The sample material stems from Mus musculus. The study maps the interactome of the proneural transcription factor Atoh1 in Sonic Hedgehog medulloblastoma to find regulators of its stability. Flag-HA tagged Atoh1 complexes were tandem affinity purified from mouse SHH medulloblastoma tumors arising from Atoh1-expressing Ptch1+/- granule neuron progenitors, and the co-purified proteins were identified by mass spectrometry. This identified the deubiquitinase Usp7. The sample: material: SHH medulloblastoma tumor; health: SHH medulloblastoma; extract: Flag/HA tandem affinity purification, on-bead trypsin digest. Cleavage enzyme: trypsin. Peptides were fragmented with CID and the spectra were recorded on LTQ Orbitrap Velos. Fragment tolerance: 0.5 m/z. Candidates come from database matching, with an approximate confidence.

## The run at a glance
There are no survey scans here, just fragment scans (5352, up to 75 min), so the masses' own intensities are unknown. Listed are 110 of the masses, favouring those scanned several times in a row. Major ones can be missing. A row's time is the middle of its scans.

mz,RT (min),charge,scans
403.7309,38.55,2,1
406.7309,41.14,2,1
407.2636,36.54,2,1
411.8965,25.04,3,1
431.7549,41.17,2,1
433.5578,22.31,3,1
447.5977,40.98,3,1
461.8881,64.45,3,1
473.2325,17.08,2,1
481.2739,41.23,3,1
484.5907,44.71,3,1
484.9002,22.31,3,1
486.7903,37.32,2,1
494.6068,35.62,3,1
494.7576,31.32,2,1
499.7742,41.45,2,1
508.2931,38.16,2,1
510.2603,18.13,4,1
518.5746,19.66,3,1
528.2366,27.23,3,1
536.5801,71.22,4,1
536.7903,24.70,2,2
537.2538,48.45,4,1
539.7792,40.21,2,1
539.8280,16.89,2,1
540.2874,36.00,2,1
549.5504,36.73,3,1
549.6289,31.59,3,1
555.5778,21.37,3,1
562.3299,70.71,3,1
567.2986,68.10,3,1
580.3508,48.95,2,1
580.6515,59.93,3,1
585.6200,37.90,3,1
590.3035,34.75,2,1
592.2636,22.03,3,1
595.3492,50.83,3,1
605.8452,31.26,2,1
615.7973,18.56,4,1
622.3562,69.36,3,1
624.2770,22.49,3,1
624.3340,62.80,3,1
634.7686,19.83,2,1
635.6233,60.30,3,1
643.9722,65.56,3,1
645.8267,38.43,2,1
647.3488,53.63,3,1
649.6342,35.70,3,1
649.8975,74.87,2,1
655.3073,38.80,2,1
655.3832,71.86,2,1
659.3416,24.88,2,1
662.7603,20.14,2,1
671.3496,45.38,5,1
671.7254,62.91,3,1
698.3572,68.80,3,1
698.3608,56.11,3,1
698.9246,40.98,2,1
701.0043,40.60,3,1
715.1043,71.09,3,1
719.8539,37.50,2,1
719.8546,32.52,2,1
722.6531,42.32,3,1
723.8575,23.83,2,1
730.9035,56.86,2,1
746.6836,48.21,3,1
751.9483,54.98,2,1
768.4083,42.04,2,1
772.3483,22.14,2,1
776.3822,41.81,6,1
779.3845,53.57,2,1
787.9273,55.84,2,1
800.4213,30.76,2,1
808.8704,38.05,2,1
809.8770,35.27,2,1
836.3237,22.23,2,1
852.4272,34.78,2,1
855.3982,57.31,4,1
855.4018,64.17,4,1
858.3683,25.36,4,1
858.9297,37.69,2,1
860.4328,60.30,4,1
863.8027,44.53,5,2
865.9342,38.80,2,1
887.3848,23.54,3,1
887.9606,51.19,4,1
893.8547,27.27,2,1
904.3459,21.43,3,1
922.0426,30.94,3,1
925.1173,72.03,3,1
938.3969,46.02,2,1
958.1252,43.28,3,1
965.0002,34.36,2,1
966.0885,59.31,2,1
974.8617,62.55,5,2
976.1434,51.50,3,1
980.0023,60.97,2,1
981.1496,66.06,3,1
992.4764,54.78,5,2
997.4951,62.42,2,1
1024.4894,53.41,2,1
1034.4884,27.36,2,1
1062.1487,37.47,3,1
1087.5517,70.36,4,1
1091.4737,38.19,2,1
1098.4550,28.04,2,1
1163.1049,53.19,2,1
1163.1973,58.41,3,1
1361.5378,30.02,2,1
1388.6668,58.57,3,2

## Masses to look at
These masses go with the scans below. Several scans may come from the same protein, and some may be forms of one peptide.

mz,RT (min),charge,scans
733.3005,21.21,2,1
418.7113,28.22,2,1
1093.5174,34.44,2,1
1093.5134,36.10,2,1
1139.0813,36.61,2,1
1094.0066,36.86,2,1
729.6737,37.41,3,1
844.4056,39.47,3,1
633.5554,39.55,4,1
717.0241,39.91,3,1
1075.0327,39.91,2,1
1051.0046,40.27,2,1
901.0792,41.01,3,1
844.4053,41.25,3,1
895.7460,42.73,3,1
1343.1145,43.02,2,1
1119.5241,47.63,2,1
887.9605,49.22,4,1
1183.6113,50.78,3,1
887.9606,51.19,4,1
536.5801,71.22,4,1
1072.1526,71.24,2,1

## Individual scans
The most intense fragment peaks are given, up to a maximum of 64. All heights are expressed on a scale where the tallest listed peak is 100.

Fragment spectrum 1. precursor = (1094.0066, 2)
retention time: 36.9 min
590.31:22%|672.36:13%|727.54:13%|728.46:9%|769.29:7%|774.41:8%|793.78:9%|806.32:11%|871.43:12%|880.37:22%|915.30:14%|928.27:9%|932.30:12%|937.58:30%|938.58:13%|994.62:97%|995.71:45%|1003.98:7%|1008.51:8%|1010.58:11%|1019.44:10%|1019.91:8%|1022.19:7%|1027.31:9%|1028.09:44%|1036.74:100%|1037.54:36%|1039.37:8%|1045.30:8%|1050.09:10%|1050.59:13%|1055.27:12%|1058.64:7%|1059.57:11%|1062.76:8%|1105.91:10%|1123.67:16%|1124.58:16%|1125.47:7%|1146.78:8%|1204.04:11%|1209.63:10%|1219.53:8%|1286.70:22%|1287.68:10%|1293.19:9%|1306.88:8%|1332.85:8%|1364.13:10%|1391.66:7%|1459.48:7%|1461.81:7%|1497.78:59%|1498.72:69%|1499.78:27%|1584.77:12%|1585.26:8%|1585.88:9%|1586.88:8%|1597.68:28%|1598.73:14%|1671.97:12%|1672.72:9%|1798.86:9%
Interpreted peaks: 590.31 y5 | 727.54 y6 | 937.58 y8 | 994.62 y9 | 1123.67 y10 | 1286.70 y11 | 1497.78 y13 | 1584.77 y14 | 1671.97 y15 | 1036.74 y20^2 | 1597.68 b16 | 672.36 b8-18 | 769.29 b9-18 | 938.58 y8 isotope | 995.71 y9 isotope | 1287.68 y11 isotope | 1598.73 b16 isotope
Best candidate: N[Deamidated]GGQASSSPNYEGPLHSLQSR
Estimated confidence: weak
Close rivals: NGGQASSSPN[Deamidated]YEGPLHSLQSR [very weak]; NGGQ[Deamidated]ASSSPNYEGPLHSLQSR [very weak]
Protein: Transcription factor 4 (Tcf4, Q60722)

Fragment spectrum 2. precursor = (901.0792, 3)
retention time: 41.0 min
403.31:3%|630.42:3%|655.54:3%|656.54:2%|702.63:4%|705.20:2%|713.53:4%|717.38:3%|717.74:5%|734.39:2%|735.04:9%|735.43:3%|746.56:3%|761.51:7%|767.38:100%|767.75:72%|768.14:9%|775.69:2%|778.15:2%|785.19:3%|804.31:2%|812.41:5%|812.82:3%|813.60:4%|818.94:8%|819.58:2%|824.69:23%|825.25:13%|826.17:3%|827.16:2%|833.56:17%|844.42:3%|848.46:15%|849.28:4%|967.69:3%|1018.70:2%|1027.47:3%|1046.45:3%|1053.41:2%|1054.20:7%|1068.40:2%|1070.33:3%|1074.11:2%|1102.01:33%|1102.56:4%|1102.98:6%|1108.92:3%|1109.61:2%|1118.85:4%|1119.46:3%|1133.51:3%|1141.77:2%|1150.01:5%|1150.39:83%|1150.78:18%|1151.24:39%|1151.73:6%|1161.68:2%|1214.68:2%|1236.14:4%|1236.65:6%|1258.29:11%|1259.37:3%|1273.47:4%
Interpreted peaks: 717.38 y6 | 735.43 y14^2 | 812.41 y16^2 | 1150.39 y23^2 | 767.38 y23^3 | 1258.29 y25^2 | 403.31 b4
Best candidate: VSSEPPPLSLAGPHPGM[Oxidation]GDAANHMGQM
Estimated confidence: weak
Close rivals: VSSEPPPLSLAGPHPGMGDAANHM[Oxidation]GQM [very weak]
Protein: Transcription factor 4 (Tcf4, Q60722), if the peptide is right

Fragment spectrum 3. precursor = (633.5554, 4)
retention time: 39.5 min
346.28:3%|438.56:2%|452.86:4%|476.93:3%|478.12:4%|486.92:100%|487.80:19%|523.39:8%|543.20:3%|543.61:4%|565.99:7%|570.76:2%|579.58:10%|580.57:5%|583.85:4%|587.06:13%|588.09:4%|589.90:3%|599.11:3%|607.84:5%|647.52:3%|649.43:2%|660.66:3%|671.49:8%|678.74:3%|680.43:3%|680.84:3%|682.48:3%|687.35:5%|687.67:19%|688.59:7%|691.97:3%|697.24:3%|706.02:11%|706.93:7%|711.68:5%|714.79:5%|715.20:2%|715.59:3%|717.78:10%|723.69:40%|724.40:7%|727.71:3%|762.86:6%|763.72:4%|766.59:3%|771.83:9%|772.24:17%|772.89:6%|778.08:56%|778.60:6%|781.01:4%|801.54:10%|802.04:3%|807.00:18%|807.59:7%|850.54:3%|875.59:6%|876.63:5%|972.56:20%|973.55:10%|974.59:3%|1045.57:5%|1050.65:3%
Interpreted peaks: 972.56 y8 | 486.92 y8^2 | 587.06 y10^2 | 687.67 y12^2 | 801.54 y14^2 | 807.00 y22^3 | 772.24 b7 | 1045.57 b10 | 523.39 b10^2 | 579.58 b11^2 | 723.69 b14^2 or y20^3 | 778.08 y21^3 or y6 | 973.55 y8 isotope
Best candidate: LSYPSHSSADINSSLPPMSTFHR
Estimated confidence: very strong
Close rivals: none found
Protein: Transcription factor 4 (Tcf4, Q60722)

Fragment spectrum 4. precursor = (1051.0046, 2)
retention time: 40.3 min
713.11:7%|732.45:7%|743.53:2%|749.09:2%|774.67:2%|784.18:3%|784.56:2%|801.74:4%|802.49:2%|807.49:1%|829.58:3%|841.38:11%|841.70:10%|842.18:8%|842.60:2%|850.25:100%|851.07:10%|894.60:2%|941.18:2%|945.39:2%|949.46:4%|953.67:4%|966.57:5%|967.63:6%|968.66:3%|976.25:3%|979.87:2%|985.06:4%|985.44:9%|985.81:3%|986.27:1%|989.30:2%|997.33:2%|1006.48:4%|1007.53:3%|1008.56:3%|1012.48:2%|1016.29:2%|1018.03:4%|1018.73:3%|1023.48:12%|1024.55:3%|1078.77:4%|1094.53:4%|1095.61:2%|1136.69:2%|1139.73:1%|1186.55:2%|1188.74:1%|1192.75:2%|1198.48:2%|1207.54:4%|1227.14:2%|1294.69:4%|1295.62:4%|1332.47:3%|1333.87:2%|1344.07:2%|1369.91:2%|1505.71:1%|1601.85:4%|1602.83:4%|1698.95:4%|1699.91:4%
Interpreted peaks: 732.45 y8 | 966.57 y10 | 1023.48 y11 | 1094.53 y12 | 1294.69 y14 | 1601.85 y17 | 1698.95 y18 | 850.25 y18^2 | 807.49 b8 | 1078.77 b11 | 985.44 b21^2 | 1006.48 y11-17 | 841.38 y18-18^2 or y18-17^2 | 1024.55 y11 isotope | 1095.61 y12 isotope | 1295.62 y14 isotope | 1602.83 y17 isotope | 1699.91 y18 isotope
Best candidate: VSSEPPPLSLAGPHPGMGDAAN
Estimated confidence: strong
Close rivals: none found
Protein: Transcription factor 4 (Tcf4, Q60722)

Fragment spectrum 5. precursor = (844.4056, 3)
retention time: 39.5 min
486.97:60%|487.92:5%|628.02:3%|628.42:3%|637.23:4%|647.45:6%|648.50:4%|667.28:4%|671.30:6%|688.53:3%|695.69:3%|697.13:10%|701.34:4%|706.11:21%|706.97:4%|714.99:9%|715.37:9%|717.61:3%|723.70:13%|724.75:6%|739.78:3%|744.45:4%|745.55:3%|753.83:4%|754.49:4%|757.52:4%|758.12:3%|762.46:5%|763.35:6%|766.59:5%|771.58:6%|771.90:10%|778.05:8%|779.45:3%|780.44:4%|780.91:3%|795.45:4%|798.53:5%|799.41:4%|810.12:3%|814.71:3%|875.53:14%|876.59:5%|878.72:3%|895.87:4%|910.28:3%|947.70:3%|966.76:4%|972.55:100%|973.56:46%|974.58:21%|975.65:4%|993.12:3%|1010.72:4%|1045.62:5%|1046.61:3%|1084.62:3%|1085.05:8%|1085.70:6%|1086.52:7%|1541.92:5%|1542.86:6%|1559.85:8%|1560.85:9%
The same neutral mass as scan 3, in a different charge state and at about the same time. Recurring here: that scan's b10, y8 and y8^2.
Interpreted peaks: 647.45 y5 | 875.53 y7 | 972.55 y8 | 486.97 y8^2 | 1085.70 y9 | 1084.62 y20^2 | 778.05 y21^3 | 1045.62 b10 | 1559.85 b15 | 780.44 b15^2 | 754.49 b7-18 | 714.99 b14-18^2 | 723.70 y20^3 or b14^2 | 876.59 y7 isotope | 973.56 y8 isotope | 1046.61 b10 isotope | 1560.85 b15 isotope
Best candidate: LSYPSHSSADINSSLPPMSTFHR
Estimated confidence: strong
Close rivals: none found
Protein: Transcription factor 4 (Tcf4, Q60722)

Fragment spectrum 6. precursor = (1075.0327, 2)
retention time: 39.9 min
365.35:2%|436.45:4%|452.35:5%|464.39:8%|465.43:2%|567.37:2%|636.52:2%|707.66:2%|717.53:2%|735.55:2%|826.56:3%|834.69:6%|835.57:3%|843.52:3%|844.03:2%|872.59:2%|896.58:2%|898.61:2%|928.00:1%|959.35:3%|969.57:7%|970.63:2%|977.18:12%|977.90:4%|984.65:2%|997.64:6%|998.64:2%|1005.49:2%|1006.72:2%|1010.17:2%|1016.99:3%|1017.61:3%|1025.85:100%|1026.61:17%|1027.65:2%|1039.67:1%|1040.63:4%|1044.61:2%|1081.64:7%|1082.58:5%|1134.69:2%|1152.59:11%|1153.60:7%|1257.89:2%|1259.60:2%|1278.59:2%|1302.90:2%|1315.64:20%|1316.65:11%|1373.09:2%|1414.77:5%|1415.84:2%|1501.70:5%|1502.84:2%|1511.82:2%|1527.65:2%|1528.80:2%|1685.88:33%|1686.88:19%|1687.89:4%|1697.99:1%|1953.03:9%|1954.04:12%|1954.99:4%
Interpreted peaks: 452.35 y3 | 567.37 y4 | 826.56 y7 | 1081.64 y10 | 1152.59 y11 | 1315.64 y12 | 1414.77 y13 | 1501.70 y14 | 1685.88 y16 | 843.52 y16^2 | 1953.03 y19 | 977.18 y19^2 | 1025.85 y20^2 | 464.39 b5 | 735.55 b8 | 997.64 b10 | 1697.99 b18 | 717.53 b8-18 | 436.45 a5 | 969.57 a10 | 1040.63 a11 | 465.43 b5 isotope | 998.64 b10 isotope | 1082.58 y10 isotope | 1153.60 y11 isotope | 1316.65 y12 isotope | 1415.84 y13 isotope | 1502.84 y14 isotope | 1686.88 y16 isotope | 1954.04 y19 isotope
Best candidate: VPPGLPSSVYAPSASTADYNR
Estimated confidence: very strong
Close rivals: none found
Protein: Transcription factor 4 (Tcf4, Q60722)

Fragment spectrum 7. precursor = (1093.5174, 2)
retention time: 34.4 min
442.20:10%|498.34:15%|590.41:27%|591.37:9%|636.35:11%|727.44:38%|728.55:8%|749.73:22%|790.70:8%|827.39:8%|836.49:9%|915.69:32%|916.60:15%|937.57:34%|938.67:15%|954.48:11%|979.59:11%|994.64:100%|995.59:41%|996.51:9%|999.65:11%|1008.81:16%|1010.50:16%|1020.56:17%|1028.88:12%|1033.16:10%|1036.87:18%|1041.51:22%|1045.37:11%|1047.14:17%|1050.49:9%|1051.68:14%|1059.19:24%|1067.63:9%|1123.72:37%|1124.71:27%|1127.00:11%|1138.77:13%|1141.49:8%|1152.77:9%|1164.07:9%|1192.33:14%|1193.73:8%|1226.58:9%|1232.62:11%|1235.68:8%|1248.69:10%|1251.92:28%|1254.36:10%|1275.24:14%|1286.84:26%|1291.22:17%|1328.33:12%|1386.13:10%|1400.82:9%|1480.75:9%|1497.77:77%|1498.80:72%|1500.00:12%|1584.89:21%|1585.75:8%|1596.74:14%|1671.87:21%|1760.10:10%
Interpreted peaks: 590.41 y5 | 727.44 y6 | 937.57 y8 | 994.64 y9 | 1123.72 y10 | 1286.84 y11 | 1400.82 y12 | 1497.77 y13 | 749.73 y13^2 | 1584.89 y14 | 1671.87 y15 | 836.49 y15^2 | 915.69 y17^2 | 979.59 y18^2 | 1596.74 b16 | 1480.75 y13-17 | 498.34 b6-17 | 1232.62 b13-17 | 790.70 b16-17^2 | 591.37 y5 isotope | 728.55 y6 isotope | 938.67 y8 isotope | 995.59 y9 isotope | 1124.71 y10 isotope | 1498.80 y13 isotope | 1585.75 y14 isotope
Best candidate: NGGQASSSPNYEGPLHSLQSR
Estimated confidence: very strong
Close rivals: none found
Protein: Transcription factor 4 (Tcf4, Q60722)

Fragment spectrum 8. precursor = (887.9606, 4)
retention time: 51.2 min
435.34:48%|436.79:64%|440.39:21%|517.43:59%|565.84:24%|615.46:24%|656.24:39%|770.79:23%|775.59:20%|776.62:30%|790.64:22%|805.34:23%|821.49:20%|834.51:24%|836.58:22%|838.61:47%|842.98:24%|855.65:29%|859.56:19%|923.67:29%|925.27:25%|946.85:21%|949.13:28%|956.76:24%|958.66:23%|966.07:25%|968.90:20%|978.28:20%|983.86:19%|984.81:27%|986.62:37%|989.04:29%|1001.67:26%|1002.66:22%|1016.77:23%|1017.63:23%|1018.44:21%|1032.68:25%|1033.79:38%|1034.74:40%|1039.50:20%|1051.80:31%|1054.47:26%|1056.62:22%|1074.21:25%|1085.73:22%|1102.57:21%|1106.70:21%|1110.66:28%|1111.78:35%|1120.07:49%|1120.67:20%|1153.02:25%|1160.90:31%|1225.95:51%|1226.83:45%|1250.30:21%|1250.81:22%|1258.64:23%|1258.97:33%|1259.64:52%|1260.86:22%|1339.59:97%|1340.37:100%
Interpreted peaks: 435.34 y3 | 775.59 y6 | 436.79 y7^2 | 986.62 y8 | 1160.90 y21^2 | 1258.97 y23^2 | 1033.79 b10 | 517.43 b10^2 | 565.84 b11^2 | 615.46 b12^2 | 946.85 b18^2 | 1120.07 b22^2 | 1225.95 b24^2 | 1339.59 b26^2 | 1016.77 b20-18^2 or b10-17
Best candidate: GSHSLLPNQVPVPQLPVQSATSPDLNPPQDPYR
Estimated confidence: strong
Close rivals: none found
Protein: Transcription factor 4 (Tcf4, Q60722)

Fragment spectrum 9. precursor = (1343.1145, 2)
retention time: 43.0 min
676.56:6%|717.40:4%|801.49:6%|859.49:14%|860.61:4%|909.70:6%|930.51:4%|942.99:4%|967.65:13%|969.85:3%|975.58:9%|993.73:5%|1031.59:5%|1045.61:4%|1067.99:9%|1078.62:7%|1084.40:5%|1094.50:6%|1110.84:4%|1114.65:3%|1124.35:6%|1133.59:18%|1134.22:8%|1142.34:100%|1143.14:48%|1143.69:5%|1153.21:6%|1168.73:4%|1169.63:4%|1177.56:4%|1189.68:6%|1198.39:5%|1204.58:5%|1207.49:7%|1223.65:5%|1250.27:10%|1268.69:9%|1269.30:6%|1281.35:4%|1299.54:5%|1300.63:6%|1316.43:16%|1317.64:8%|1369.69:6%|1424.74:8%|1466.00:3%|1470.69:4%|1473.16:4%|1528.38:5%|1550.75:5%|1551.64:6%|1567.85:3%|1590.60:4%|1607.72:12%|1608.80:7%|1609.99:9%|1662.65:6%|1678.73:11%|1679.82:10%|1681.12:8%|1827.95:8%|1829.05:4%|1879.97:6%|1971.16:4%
Against scan 4, this peptide measures about 584.22 Da heavier. The peaks in common include scan 4's b11. Shifted by that mass, divided by the ion's charge: that scan's y8 to 1316.43 (y13 here), y10 to 1550.75 (y15 here), y11 to 1607.72 (y16 here), y12 to 1678.73 (y17 here), y18^2 to 1142.34 (y23^2 here).
Interpreted peaks: 717.40 y6 | 859.49 y8 | 1316.43 y13 | 1550.75 y15 | 1607.72 y16 | 1678.73 y17 | 1142.34 y23^2 | 1250.27 y25^2 | 1078.62 b11 | 1369.69 b14 | 1268.69 b26^2 | 1299.54 y13-17 | 1590.60 y16-17 | 1879.97 b20-18 | 860.61 y8 isotope | 1551.64 y15 isotope | 1608.80 y16 isotope | 1679.82 y17 isotope
Best candidate: VSSEPPPLSLAGPHPGMGDAANHMGQM
Estimated confidence: strong
Close rivals: none found
Protein: Transcription factor 4 (Tcf4, Q60722)

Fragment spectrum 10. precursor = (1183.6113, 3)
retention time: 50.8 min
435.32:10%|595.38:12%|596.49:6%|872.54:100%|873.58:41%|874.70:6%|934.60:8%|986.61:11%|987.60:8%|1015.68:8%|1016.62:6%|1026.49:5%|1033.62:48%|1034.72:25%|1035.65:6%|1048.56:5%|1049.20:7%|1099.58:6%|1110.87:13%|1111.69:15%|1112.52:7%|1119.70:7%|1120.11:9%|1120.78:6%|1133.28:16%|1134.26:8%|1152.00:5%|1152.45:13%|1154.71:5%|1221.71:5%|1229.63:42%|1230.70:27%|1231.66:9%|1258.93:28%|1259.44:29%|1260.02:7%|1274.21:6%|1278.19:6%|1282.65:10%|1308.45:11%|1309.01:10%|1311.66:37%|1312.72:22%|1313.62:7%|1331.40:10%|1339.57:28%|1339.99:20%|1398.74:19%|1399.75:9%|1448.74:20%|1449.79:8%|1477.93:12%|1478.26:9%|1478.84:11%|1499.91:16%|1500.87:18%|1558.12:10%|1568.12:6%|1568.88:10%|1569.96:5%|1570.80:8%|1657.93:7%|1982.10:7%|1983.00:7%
The same neutral mass as scan 8, in a different charge state and at about the same time. The peaks in common include that scan's b10, b22^2, b26^2, y3, y8 and y23^2.
Interpreted peaks: 435.32 y3 | 872.54 y7 | 986.61 y8 | 1099.58 y9 | 1311.66 y11 | 1398.74 y12 | 1499.91 y13 | 1570.80 y14 | 1657.93 y15 | 1982.10 y18 | 1258.93 y23^2 | 1308.45 y24^2 | 1477.93 y27^2 | 595.38 b6 | 934.60 b9 | 1033.62 b10 | 1229.63 b12 | 1568.12 b15 | 1119.70 b22^2 | 1282.65 b25^2 | 1339.57 b26^2 | 1558.12 b30^2 | 1015.68 b10-18 | 1110.87 b22-18^2 | 596.49 b6 isotope | 873.58 y7 isotope | 987.60 y8 isotope | 1034.72 b10 isotope | 1230.70 b12 isotope | 1312.72 y11 isotope | 1399.75 y12 isotope | 1983.00 y18 isotope
Best candidate: GSHSLLPNQVPVPQLPVQSATSPDLNPPQDPYR
Estimated confidence: strong
Close rivals: none found
Protein: Transcription factor 4 (Tcf4, Q60722)

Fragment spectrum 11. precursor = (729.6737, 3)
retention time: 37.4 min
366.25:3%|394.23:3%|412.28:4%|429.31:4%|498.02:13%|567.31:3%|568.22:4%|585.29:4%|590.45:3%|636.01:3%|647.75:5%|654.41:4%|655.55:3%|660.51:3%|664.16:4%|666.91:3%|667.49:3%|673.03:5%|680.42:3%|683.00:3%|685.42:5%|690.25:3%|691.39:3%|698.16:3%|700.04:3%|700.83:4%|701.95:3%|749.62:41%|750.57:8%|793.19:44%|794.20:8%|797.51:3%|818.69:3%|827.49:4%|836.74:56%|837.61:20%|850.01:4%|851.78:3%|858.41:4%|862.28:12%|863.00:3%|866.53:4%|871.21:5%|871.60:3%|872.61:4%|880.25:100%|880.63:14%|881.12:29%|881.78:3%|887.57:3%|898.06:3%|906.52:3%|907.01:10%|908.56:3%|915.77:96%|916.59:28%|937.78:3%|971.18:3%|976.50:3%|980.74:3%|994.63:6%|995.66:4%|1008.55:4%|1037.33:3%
Compared with scan 7, the neutral mass is about 0.98 Da heavier. Shared peaks include that scan's y5, y9, y13^2, y15^2 and y17^2.
Interpreted peaks: 590.45 y5 | 994.63 y9 | 749.62 y13^2 | 793.19 y14^2 | 836.74 y15^2 | 880.25 y16^2 | 915.77 y17^2 | 429.31 b5 | 690.25 b8 | 498.02 y9^2 or b6-18 | 995.66 y9 isotope
Best candidate: N[Deamidated]GGQASSSPNYEGPLHSLQSR
Estimated confidence: moderate
Close rivals: NGGQ[Deamidated]ASSSPNYEGPLHSLQSR [very weak]
Protein: Transcription factor 4 (Tcf4, Q60722)

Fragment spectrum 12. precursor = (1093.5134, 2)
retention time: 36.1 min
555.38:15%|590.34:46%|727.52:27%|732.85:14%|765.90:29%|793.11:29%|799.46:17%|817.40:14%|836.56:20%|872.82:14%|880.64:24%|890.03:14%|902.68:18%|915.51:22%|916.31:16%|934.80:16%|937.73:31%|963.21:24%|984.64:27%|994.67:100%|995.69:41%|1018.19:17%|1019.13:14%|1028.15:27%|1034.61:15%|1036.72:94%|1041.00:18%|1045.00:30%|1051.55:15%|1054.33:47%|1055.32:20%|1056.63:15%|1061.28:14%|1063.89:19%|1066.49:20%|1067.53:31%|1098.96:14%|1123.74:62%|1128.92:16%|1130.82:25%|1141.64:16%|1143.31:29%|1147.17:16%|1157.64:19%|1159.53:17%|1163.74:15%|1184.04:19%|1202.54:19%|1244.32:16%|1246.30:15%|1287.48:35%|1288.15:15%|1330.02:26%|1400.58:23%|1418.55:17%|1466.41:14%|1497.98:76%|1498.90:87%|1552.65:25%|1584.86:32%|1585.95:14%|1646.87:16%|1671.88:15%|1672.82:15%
The same precursor as scan 7, but 2 min later. Recurring here: scan 7's y9, y10, y12, y13, y14, y15, y15^2 and y17^2.
Interpreted peaks: 590.34 y5 | 727.52 y6 | 937.73 y8 | 994.67 y9 | 1123.74 y10 | 1400.58 y12 | 1497.98 y13 | 1584.86 y14 | 793.11 y14^2 | 1671.88 y15 | 836.56 y15^2 | 915.51 y17^2 | 1036.72 y20^2 | 963.21 b19^2 | 995.69 y9 isotope | 1498.90 y13 isotope | 1585.95 y14 isotope | 1672.82 y15 isotope
Best candidate: NGGQASSSPNYEGPLHSLQSR
Estimated confidence: very strong
Close rivals: none found
Protein: Transcription factor 4 (Tcf4, Q60722)

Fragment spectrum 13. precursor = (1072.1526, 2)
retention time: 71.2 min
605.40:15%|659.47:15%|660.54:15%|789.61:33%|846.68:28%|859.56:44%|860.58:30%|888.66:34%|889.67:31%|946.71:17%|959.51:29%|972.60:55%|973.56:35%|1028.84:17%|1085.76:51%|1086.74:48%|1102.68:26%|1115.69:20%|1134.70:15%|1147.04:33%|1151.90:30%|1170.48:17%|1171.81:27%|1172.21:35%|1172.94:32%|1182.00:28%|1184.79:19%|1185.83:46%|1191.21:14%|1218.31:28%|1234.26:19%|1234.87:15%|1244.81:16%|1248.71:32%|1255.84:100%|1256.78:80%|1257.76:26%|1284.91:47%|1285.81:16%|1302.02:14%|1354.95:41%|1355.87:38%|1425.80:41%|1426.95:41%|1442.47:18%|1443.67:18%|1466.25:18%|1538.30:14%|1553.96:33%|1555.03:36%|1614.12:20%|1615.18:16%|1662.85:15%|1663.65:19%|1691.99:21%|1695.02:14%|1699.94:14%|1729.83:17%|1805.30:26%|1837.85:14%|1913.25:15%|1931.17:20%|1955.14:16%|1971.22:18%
Interpreted peaks: 659.47 y5 | 859.56 y7 | 972.60 y8 | 1085.76 y9 | 1184.79 y10 | 1255.84 y11 | 1354.95 y12 | 1425.80 y13 | 1553.96 y14 | 789.61 b7 | 888.66 b8 | 1171.81 b11 | 1284.91 b12 | 1614.12 b15 | 959.51 y17^2 or b9 | 860.58 y7 isotope | 973.56 y8 isotope | 1256.78 y11 isotope | 1285.81 b12 isotope | 1355.87 y12 isotope | 1426.95 y13 isotope | 1555.03 y14 isotope | 1615.18 b15 isotope
Best candidate: LLILHQAVAVILSLEQQVR
Estimated confidence: very strong
Close rivals: none found
Protein: Transcription factor 4 (Tcf4, Q60722) (or a close relative)

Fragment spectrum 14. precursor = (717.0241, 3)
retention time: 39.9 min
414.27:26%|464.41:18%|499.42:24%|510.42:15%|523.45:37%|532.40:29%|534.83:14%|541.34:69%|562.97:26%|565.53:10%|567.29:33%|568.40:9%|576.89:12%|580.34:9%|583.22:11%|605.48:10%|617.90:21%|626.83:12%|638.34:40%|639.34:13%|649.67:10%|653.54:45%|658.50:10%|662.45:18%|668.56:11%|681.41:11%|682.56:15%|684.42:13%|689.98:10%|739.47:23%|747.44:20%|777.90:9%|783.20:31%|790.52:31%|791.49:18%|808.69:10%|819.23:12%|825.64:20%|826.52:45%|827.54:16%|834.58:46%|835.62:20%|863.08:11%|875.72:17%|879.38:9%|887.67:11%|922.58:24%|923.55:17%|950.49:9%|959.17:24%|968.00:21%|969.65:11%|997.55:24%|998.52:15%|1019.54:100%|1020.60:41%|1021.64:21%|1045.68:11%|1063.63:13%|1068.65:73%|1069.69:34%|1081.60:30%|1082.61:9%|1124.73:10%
The same neutral mass as scan 6, at another charge and at about the same time. The peaks in common include that scan's b5, b10, y4, y7 and y10.
Interpreted peaks: 567.29 y4 | 638.34 y5 | 739.47 y6 | 826.52 y7 | 1081.60 y10 | 541.34 y10^2 | 576.89 y11^2 | 658.50 y12^2 | 464.41 b5 | 834.58 b9 | 997.55 b10 | 499.42 b10^2 | 1068.65 b11 | 534.83 b11^2 | 626.83 b13^2 | 662.45 b14^2 | 653.54 b14-18^2 | 783.20 b17-18^2 | 568.40 y4 isotope | 639.34 y5 isotope | 827.54 y7 isotope | 835.62 b9 isotope | 998.52 b10 isotope | 1069.69 b11 isotope | 1082.61 y10 isotope
Best candidate: VPPGLPSSVYAPSASTADYNR
Estimated confidence: strong
Close rivals: none found
Protein: Transcription factor 4 (Tcf4, Q60722)

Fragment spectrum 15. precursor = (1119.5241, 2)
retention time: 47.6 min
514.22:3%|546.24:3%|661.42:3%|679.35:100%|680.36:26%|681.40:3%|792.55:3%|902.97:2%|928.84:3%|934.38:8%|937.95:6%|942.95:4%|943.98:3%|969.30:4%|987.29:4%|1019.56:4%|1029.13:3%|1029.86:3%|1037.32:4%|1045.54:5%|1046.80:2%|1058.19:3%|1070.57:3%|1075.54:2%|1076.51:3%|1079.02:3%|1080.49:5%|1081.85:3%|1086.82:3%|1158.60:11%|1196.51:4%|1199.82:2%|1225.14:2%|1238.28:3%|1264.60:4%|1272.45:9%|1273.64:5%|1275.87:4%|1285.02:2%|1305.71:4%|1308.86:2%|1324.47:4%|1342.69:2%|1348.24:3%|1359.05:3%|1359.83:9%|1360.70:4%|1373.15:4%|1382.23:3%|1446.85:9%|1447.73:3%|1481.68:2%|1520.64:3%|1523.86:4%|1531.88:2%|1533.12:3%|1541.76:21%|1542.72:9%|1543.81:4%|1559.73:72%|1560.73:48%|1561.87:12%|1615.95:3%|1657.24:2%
Relative to scan 5, the neutral mass is about 293.16 Da lighter. Shared peaks include that scan's b10 and b15. Moved by the same mass, divided by the ion's charge: that scan's y8 to 679.35 (y6 here), y9 to 792.55 (y7 here), y20^2 to 937.95 (y18^2 here).
Interpreted peaks: 679.35 y6 | 792.55 y7 | 1080.49 y10 | 937.95 y18^2 | 1019.56 y19^2 | 1045.54 b10 | 1158.60 b11 | 1272.45 b12 | 1359.83 b13 | 1446.85 b14 | 1559.73 b15 | 661.42 y6-18 | 1342.69 b13-17 | 1541.76 b15-18 | 934.38 b18-18^2 or b18-17^2 | 680.36 y6 isotope | 1273.64 b12 isotope | 1360.70 b13 isotope | 1447.73 b14 isotope | 1560.73 b15 isotope
Best candidate: LSYPSHSSADINSSLPPMSTF
Estimated confidence: very strong
Close rivals: none found
Protein: Transcription factor 4 (Tcf4, Q60722)

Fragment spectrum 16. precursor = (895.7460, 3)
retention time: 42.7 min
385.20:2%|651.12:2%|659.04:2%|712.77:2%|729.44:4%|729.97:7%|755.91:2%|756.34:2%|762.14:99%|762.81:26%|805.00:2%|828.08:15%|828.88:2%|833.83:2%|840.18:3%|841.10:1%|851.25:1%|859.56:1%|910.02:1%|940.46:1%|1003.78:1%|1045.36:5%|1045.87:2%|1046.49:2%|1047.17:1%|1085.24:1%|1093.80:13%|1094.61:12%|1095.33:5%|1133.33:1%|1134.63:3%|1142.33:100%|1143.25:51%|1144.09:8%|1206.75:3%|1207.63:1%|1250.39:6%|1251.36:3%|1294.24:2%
Interpreted peaks: 1045.36 y21^2 | 1093.80 y22^2 | 729.44 y22^3 | 1142.33 y23^2 | 1206.75 y24^2 | 1250.39 y25^2 | 762.81 b16^2 | 828.08 b17^2
Best candidate: VSSEPPPLSLAGPHPGMGDAANHMGQM
Estimated confidence: strong
Close rivals: none found
Protein: Transcription factor 4 (Tcf4, Q60722)

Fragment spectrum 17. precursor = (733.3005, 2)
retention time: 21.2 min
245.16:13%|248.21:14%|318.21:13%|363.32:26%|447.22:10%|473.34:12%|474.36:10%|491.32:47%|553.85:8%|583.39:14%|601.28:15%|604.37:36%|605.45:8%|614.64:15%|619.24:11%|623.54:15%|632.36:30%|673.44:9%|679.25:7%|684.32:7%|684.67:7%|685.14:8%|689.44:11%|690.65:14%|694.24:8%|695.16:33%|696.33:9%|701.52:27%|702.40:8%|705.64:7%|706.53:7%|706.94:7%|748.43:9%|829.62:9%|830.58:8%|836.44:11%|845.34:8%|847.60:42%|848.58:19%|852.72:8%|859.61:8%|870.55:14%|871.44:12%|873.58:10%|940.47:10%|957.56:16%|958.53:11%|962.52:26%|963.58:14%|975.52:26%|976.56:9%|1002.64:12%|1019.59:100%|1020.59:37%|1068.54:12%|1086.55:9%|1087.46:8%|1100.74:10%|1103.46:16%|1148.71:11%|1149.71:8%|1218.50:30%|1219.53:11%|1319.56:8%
Interpreted peaks: 248.21 y2 | 363.32 y3 | 491.32 y4 | 604.37 y5 | 847.60 y7 | 962.52 y8 | 1019.59 y9 | 1148.71 y10 | 632.36 y11^2 | 318.21 b3 | 447.22 b4 | 619.24 b6 | 748.43 b7 | 975.52 b9 | 1103.46 b10 | 1218.50 b11 | 1319.56 b12 | 473.34 y4-18 | 601.28 b6-18 | 845.34 b8-17 | 1086.55 b10-17 | 605.45 y5 isotope | 848.58 y7 isotope | 963.58 y8 isotope | 976.56 b9 isotope | 1020.59 y9 isotope | 1149.71 y10 isotope | 1219.53 b11 isotope
Best candidate: SDDEGDENLQDTK
Estimated confidence: very strong
Close rivals: none found
Protein: Transcription factor 4 (Tcf4, Q60722)

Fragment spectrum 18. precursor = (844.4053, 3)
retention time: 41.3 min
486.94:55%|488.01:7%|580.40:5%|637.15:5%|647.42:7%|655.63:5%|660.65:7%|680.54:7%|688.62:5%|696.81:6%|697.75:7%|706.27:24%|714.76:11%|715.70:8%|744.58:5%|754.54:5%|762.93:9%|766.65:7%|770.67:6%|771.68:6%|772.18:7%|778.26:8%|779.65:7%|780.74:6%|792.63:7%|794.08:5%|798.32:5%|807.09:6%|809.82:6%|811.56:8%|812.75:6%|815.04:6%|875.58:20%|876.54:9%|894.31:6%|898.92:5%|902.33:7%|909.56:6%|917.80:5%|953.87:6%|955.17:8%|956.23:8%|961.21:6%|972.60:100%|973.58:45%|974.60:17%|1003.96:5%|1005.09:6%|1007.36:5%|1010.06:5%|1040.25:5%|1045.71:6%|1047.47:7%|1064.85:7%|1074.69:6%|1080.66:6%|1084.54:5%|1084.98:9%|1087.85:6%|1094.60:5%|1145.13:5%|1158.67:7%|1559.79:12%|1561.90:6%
Same precursor as scan 5, but 2 min later. The peaks in common include scan 5's b15, y5, y7, y8, y8^2 and y20^2.
Interpreted peaks: 647.42 y5 | 875.58 y7 | 972.60 y8 | 486.94 y8^2 | 1084.98 y20^2 | 1158.67 b11 | 680.54 b13^2 | 1559.79 b15 | 714.76 b14-18^2 | 876.54 y7 isotope | 973.58 y8 isotope
Best candidate: LSYPSHSSADINSSLPPMSTFHR
Estimated confidence: strong
Close rivals: none found
Protein: Transcription factor 4 (Tcf4, Q60722)

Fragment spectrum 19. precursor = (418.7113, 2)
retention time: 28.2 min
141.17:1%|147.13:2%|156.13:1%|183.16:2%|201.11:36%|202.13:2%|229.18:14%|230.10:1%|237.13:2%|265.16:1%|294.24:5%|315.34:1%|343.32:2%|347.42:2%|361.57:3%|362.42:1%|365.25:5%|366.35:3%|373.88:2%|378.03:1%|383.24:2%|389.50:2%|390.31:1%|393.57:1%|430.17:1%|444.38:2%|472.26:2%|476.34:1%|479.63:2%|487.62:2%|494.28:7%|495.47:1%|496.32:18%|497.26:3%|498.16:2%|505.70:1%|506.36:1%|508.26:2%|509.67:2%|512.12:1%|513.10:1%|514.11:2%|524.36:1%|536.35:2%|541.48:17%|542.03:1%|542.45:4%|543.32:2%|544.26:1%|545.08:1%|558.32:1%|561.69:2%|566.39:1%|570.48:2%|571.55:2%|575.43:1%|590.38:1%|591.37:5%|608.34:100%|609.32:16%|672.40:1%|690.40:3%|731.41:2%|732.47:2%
Interpreted peaks: 294.24 y2 | 365.25 y3 | 494.28 y4 | 608.34 y5 | 229.18 b2 | 543.32 b5 | 690.40 b6 | 591.37 y5-17 | 201.11 a2 | 495.47 y4 isotope | 609.32 y5 isotope
Best candidate: DINEAFK
Estimated confidence: very strong
Close rivals: none found
Protein: Transcription factor 4 (Tcf4, Q60722) (or a close relative)

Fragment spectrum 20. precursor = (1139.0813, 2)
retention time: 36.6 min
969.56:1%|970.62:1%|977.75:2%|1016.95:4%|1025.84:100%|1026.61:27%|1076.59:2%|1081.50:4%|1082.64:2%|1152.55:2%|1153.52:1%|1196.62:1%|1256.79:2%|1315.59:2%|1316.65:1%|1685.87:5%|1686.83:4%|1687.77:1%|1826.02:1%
Against scan 6, this peptide measures about 128.10 Da heavier. Shared peaks include that scan's y10, y16 and y20^2. Shifted by that mass: scan 6's b18 to 1826.02 (b19 here).
Interpreted peaks: 1081.50 y10 | 1685.87 y16 | 1025.84 y20^2 | 1826.02 b19 | 1082.64 y10 isotope | 1686.83 y16 isotope
Best candidate: KVPPGLPSSVYAPSASTADYNR
Estimated confidence: strong
Close rivals: none found
Protein: Transcription factor 4 (Tcf4, Q60722)

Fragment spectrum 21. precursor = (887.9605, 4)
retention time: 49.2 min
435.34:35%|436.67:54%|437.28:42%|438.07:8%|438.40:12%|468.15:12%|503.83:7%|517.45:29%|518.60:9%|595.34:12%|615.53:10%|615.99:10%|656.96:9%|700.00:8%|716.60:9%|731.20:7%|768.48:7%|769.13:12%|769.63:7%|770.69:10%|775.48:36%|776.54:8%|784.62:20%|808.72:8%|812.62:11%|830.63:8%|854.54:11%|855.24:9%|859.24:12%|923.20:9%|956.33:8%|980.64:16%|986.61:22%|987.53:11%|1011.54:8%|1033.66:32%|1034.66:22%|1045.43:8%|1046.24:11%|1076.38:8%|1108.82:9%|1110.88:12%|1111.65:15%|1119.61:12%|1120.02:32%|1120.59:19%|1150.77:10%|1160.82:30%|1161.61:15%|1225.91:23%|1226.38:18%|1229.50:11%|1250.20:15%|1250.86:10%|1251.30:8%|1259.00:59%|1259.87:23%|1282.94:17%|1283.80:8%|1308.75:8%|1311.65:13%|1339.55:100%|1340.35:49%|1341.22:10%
The same precursor as scan 8, but 2 min earlier. The peaks in common include that scan's b24^2, b26^2, y3, y6, y7^2, y8, y21^2 and y23^2.
Interpreted peaks: 435.34 y3 | 775.48 y6 | 436.67 y7^2 | 986.61 y8 | 1311.65 y11 | 700.00 y12^2 | 1160.82 y21^2 | 1259.00 y23^2 | 595.34 b6 | 1033.66 b10 | 517.45 b10^2 | 615.53 b12^2 | 784.62 b15^2 | 1076.38 b21^2 | 1120.02 b22^2 | 1225.91 b24^2 | 1339.55 b26^2 | 854.54 y7-18 | 1110.88 b22-18^2 | 776.54 y6 isotope | 987.53 y8 isotope | 1034.66 b10 isotope
Best candidate: GSHSLLPNQVPVPQLPVQSATSPDLNPPQDPYR
Estimated confidence: strong
Close rivals: none found
Protein: Transcription factor 4 (Tcf4, Q60722)

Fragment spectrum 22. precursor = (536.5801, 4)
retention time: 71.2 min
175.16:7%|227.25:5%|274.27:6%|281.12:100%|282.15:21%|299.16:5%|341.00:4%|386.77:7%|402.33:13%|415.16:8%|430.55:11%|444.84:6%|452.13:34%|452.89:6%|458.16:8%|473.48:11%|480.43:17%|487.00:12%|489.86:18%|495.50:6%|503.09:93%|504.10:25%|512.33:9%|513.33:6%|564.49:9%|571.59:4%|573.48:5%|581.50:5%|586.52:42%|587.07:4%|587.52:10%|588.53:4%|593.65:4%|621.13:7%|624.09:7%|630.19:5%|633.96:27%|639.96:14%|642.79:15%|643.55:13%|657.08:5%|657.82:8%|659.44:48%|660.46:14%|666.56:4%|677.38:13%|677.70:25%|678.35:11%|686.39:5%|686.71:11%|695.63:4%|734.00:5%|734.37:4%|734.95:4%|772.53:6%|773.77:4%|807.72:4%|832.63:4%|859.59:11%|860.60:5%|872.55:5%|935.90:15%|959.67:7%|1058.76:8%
Interpreted peaks: 175.16 y1 | 274.27 y2 | 402.33 y3 | 659.44 y5 | 859.59 y7 | 430.55 y7^2 | 487.00 y8^2 | 564.49 y15^3 | 639.96 y17^3 | 227.25 b2 | 444.84 b8^2 | 959.67 b9 | 480.43 b9^2 | 1058.76 b10 | 586.52 b11^2 | 686.71 b13^2 | 807.72 b15^2 | 935.90 b17^2 | 512.33 y4-18 | 633.96 b12-18^2 or y17-18^3 | 660.46 y5 isotope | 860.60 y7 isotope
Best candidate: LLILHQAVAVILSLEQQVR
Estimated confidence: very strong
Close rivals: none found
Protein: Transcription factor 4 (Tcf4, Q60722) (or a close relative)

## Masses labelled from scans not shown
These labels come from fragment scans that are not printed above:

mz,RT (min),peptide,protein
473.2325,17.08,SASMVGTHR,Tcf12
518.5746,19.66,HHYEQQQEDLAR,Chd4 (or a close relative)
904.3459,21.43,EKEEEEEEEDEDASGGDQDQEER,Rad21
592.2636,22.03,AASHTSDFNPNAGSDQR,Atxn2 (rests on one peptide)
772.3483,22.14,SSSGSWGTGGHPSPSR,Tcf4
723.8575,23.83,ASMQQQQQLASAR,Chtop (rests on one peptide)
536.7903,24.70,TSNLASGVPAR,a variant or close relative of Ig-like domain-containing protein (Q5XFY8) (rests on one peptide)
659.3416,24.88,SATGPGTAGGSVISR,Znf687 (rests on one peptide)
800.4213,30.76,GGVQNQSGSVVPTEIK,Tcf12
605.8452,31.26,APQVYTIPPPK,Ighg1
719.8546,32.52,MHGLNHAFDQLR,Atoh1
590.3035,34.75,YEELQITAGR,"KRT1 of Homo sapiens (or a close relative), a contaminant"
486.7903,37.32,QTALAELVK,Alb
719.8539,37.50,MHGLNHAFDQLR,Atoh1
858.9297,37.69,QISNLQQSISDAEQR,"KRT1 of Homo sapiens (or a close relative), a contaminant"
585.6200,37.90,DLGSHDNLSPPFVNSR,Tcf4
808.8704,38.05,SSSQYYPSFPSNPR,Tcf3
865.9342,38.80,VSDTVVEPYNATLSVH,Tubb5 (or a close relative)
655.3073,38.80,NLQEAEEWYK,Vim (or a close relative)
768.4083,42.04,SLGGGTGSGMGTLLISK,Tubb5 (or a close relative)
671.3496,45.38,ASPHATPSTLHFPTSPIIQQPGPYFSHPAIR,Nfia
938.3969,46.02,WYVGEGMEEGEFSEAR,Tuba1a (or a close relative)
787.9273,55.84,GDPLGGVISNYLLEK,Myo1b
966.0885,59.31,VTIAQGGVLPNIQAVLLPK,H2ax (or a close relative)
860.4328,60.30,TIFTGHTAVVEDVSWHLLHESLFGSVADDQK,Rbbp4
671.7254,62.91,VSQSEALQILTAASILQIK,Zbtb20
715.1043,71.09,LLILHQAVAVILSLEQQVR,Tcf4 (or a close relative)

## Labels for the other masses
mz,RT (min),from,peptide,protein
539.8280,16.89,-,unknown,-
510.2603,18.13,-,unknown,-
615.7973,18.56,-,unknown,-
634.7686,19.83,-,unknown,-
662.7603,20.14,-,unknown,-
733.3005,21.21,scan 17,SDDEGDENLQDTK,Tcf4
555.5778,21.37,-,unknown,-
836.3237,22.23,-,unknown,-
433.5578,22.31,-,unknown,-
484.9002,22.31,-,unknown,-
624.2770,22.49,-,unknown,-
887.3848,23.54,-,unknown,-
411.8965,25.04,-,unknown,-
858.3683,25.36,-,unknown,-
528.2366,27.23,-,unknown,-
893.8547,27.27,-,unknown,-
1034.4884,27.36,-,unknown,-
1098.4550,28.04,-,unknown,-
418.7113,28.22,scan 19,DINEAFK,Tcf4 (or a close relative)
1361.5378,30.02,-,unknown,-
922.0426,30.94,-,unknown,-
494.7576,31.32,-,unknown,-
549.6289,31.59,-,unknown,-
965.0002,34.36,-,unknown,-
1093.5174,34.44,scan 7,NGGQASSSPNYEGPLHSLQSR,Tcf4
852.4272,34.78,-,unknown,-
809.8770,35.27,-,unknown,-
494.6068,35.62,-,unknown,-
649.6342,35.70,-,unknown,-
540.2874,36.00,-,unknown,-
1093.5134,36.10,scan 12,NGGQASSSPNYEGPLHSLQSR,Tcf4
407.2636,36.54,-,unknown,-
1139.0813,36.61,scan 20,KVPPGLPSSVYAPSASTADYNR,Tcf4
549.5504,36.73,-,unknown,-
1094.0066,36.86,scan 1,N[Deamidated]GGQASSSPNYEGPLHSLQSR (site uncertain),Tcf4
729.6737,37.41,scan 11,N[Deamidated]GGQASSSPNYEGPLHSLQSR (site uncertain),Tcf4
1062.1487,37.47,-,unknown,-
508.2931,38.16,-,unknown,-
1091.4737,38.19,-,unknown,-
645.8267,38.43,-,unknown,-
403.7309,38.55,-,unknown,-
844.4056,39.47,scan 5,LSYPSHSSADINSSLPPMSTFHR,Tcf4
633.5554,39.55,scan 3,LSYPSHSSADINSSLPPMSTFHR,Tcf4
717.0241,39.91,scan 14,VPPGLPSSVYAPSASTADYNR,Tcf4
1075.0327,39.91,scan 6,VPPGLPSSVYAPSASTADYNR,Tcf4
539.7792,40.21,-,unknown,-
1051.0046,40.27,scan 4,VSSEPPPLSLAGPHPGMGDAAN,Tcf4
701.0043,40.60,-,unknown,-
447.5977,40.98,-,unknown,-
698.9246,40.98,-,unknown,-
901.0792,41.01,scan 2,VSSEPPPLSLAGPHPGM[Oxidation]GDAANHMGQM (only a guess),"Tcf4, if the peptide is right"
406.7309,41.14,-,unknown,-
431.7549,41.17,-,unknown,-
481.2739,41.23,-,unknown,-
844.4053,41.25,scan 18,LSYPSHSSADINSSLPPMSTFHR,Tcf4
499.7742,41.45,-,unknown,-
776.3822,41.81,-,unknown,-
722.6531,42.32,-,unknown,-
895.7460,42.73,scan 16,VSSEPPPLSLAGPHPGMGDAANHMGQM,Tcf4
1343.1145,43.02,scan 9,VSSEPPPLSLAGPHPGMGDAANHMGQM,Tcf4
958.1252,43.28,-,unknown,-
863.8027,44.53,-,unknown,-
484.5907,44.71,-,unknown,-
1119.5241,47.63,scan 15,LSYPSHSSADINSSLPPMSTF,Tcf4
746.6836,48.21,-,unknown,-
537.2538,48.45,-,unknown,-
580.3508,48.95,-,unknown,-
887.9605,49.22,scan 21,GSHSLLPNQVPVPQLPVQSATSPDLNPPQDPYR,Tcf4
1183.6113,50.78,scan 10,GSHSLLPNQVPVPQLPVQSATSPDLNPPQDPYR,Tcf4
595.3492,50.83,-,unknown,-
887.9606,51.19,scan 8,GSHSLLPNQVPVPQLPVQSATSPDLNPPQDPYR,Tcf4
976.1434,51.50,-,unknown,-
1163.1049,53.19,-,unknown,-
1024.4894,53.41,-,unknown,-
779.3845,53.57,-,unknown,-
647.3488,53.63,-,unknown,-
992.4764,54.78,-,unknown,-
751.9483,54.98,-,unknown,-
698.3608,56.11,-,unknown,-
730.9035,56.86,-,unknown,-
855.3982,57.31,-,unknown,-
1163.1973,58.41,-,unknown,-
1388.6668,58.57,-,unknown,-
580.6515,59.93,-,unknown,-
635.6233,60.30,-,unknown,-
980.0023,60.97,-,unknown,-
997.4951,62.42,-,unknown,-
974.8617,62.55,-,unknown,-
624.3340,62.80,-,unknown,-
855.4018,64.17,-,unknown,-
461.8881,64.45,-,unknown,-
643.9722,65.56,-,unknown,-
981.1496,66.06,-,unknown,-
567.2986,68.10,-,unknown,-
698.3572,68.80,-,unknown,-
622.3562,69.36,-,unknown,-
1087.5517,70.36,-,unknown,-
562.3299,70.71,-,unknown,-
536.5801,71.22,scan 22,LLILHQAVAVILSLEQQVR,Tcf4 (or a close relative)
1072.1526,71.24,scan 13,LLILHQAVAVILSLEQQVR,Tcf4 (or a close relative)
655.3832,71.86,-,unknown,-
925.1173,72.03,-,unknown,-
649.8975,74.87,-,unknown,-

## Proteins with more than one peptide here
- Scans 1, 3, 4, 5, 6, 7, 8, 9, 10, 11, 12, 13, 14, 15, 16, 17, 18, 19, 20, 21 and 22: 11 peptides of Transcription factor 4 (Tcf4, Q60722). These scans cover residues 174-195, 262-284, 364-384, 462-494, 514-526, 582-588, 607-625 and 644-670 of its 670 residues. 2 of the peptides could also come from a close relative. Scan 2 may belong here too.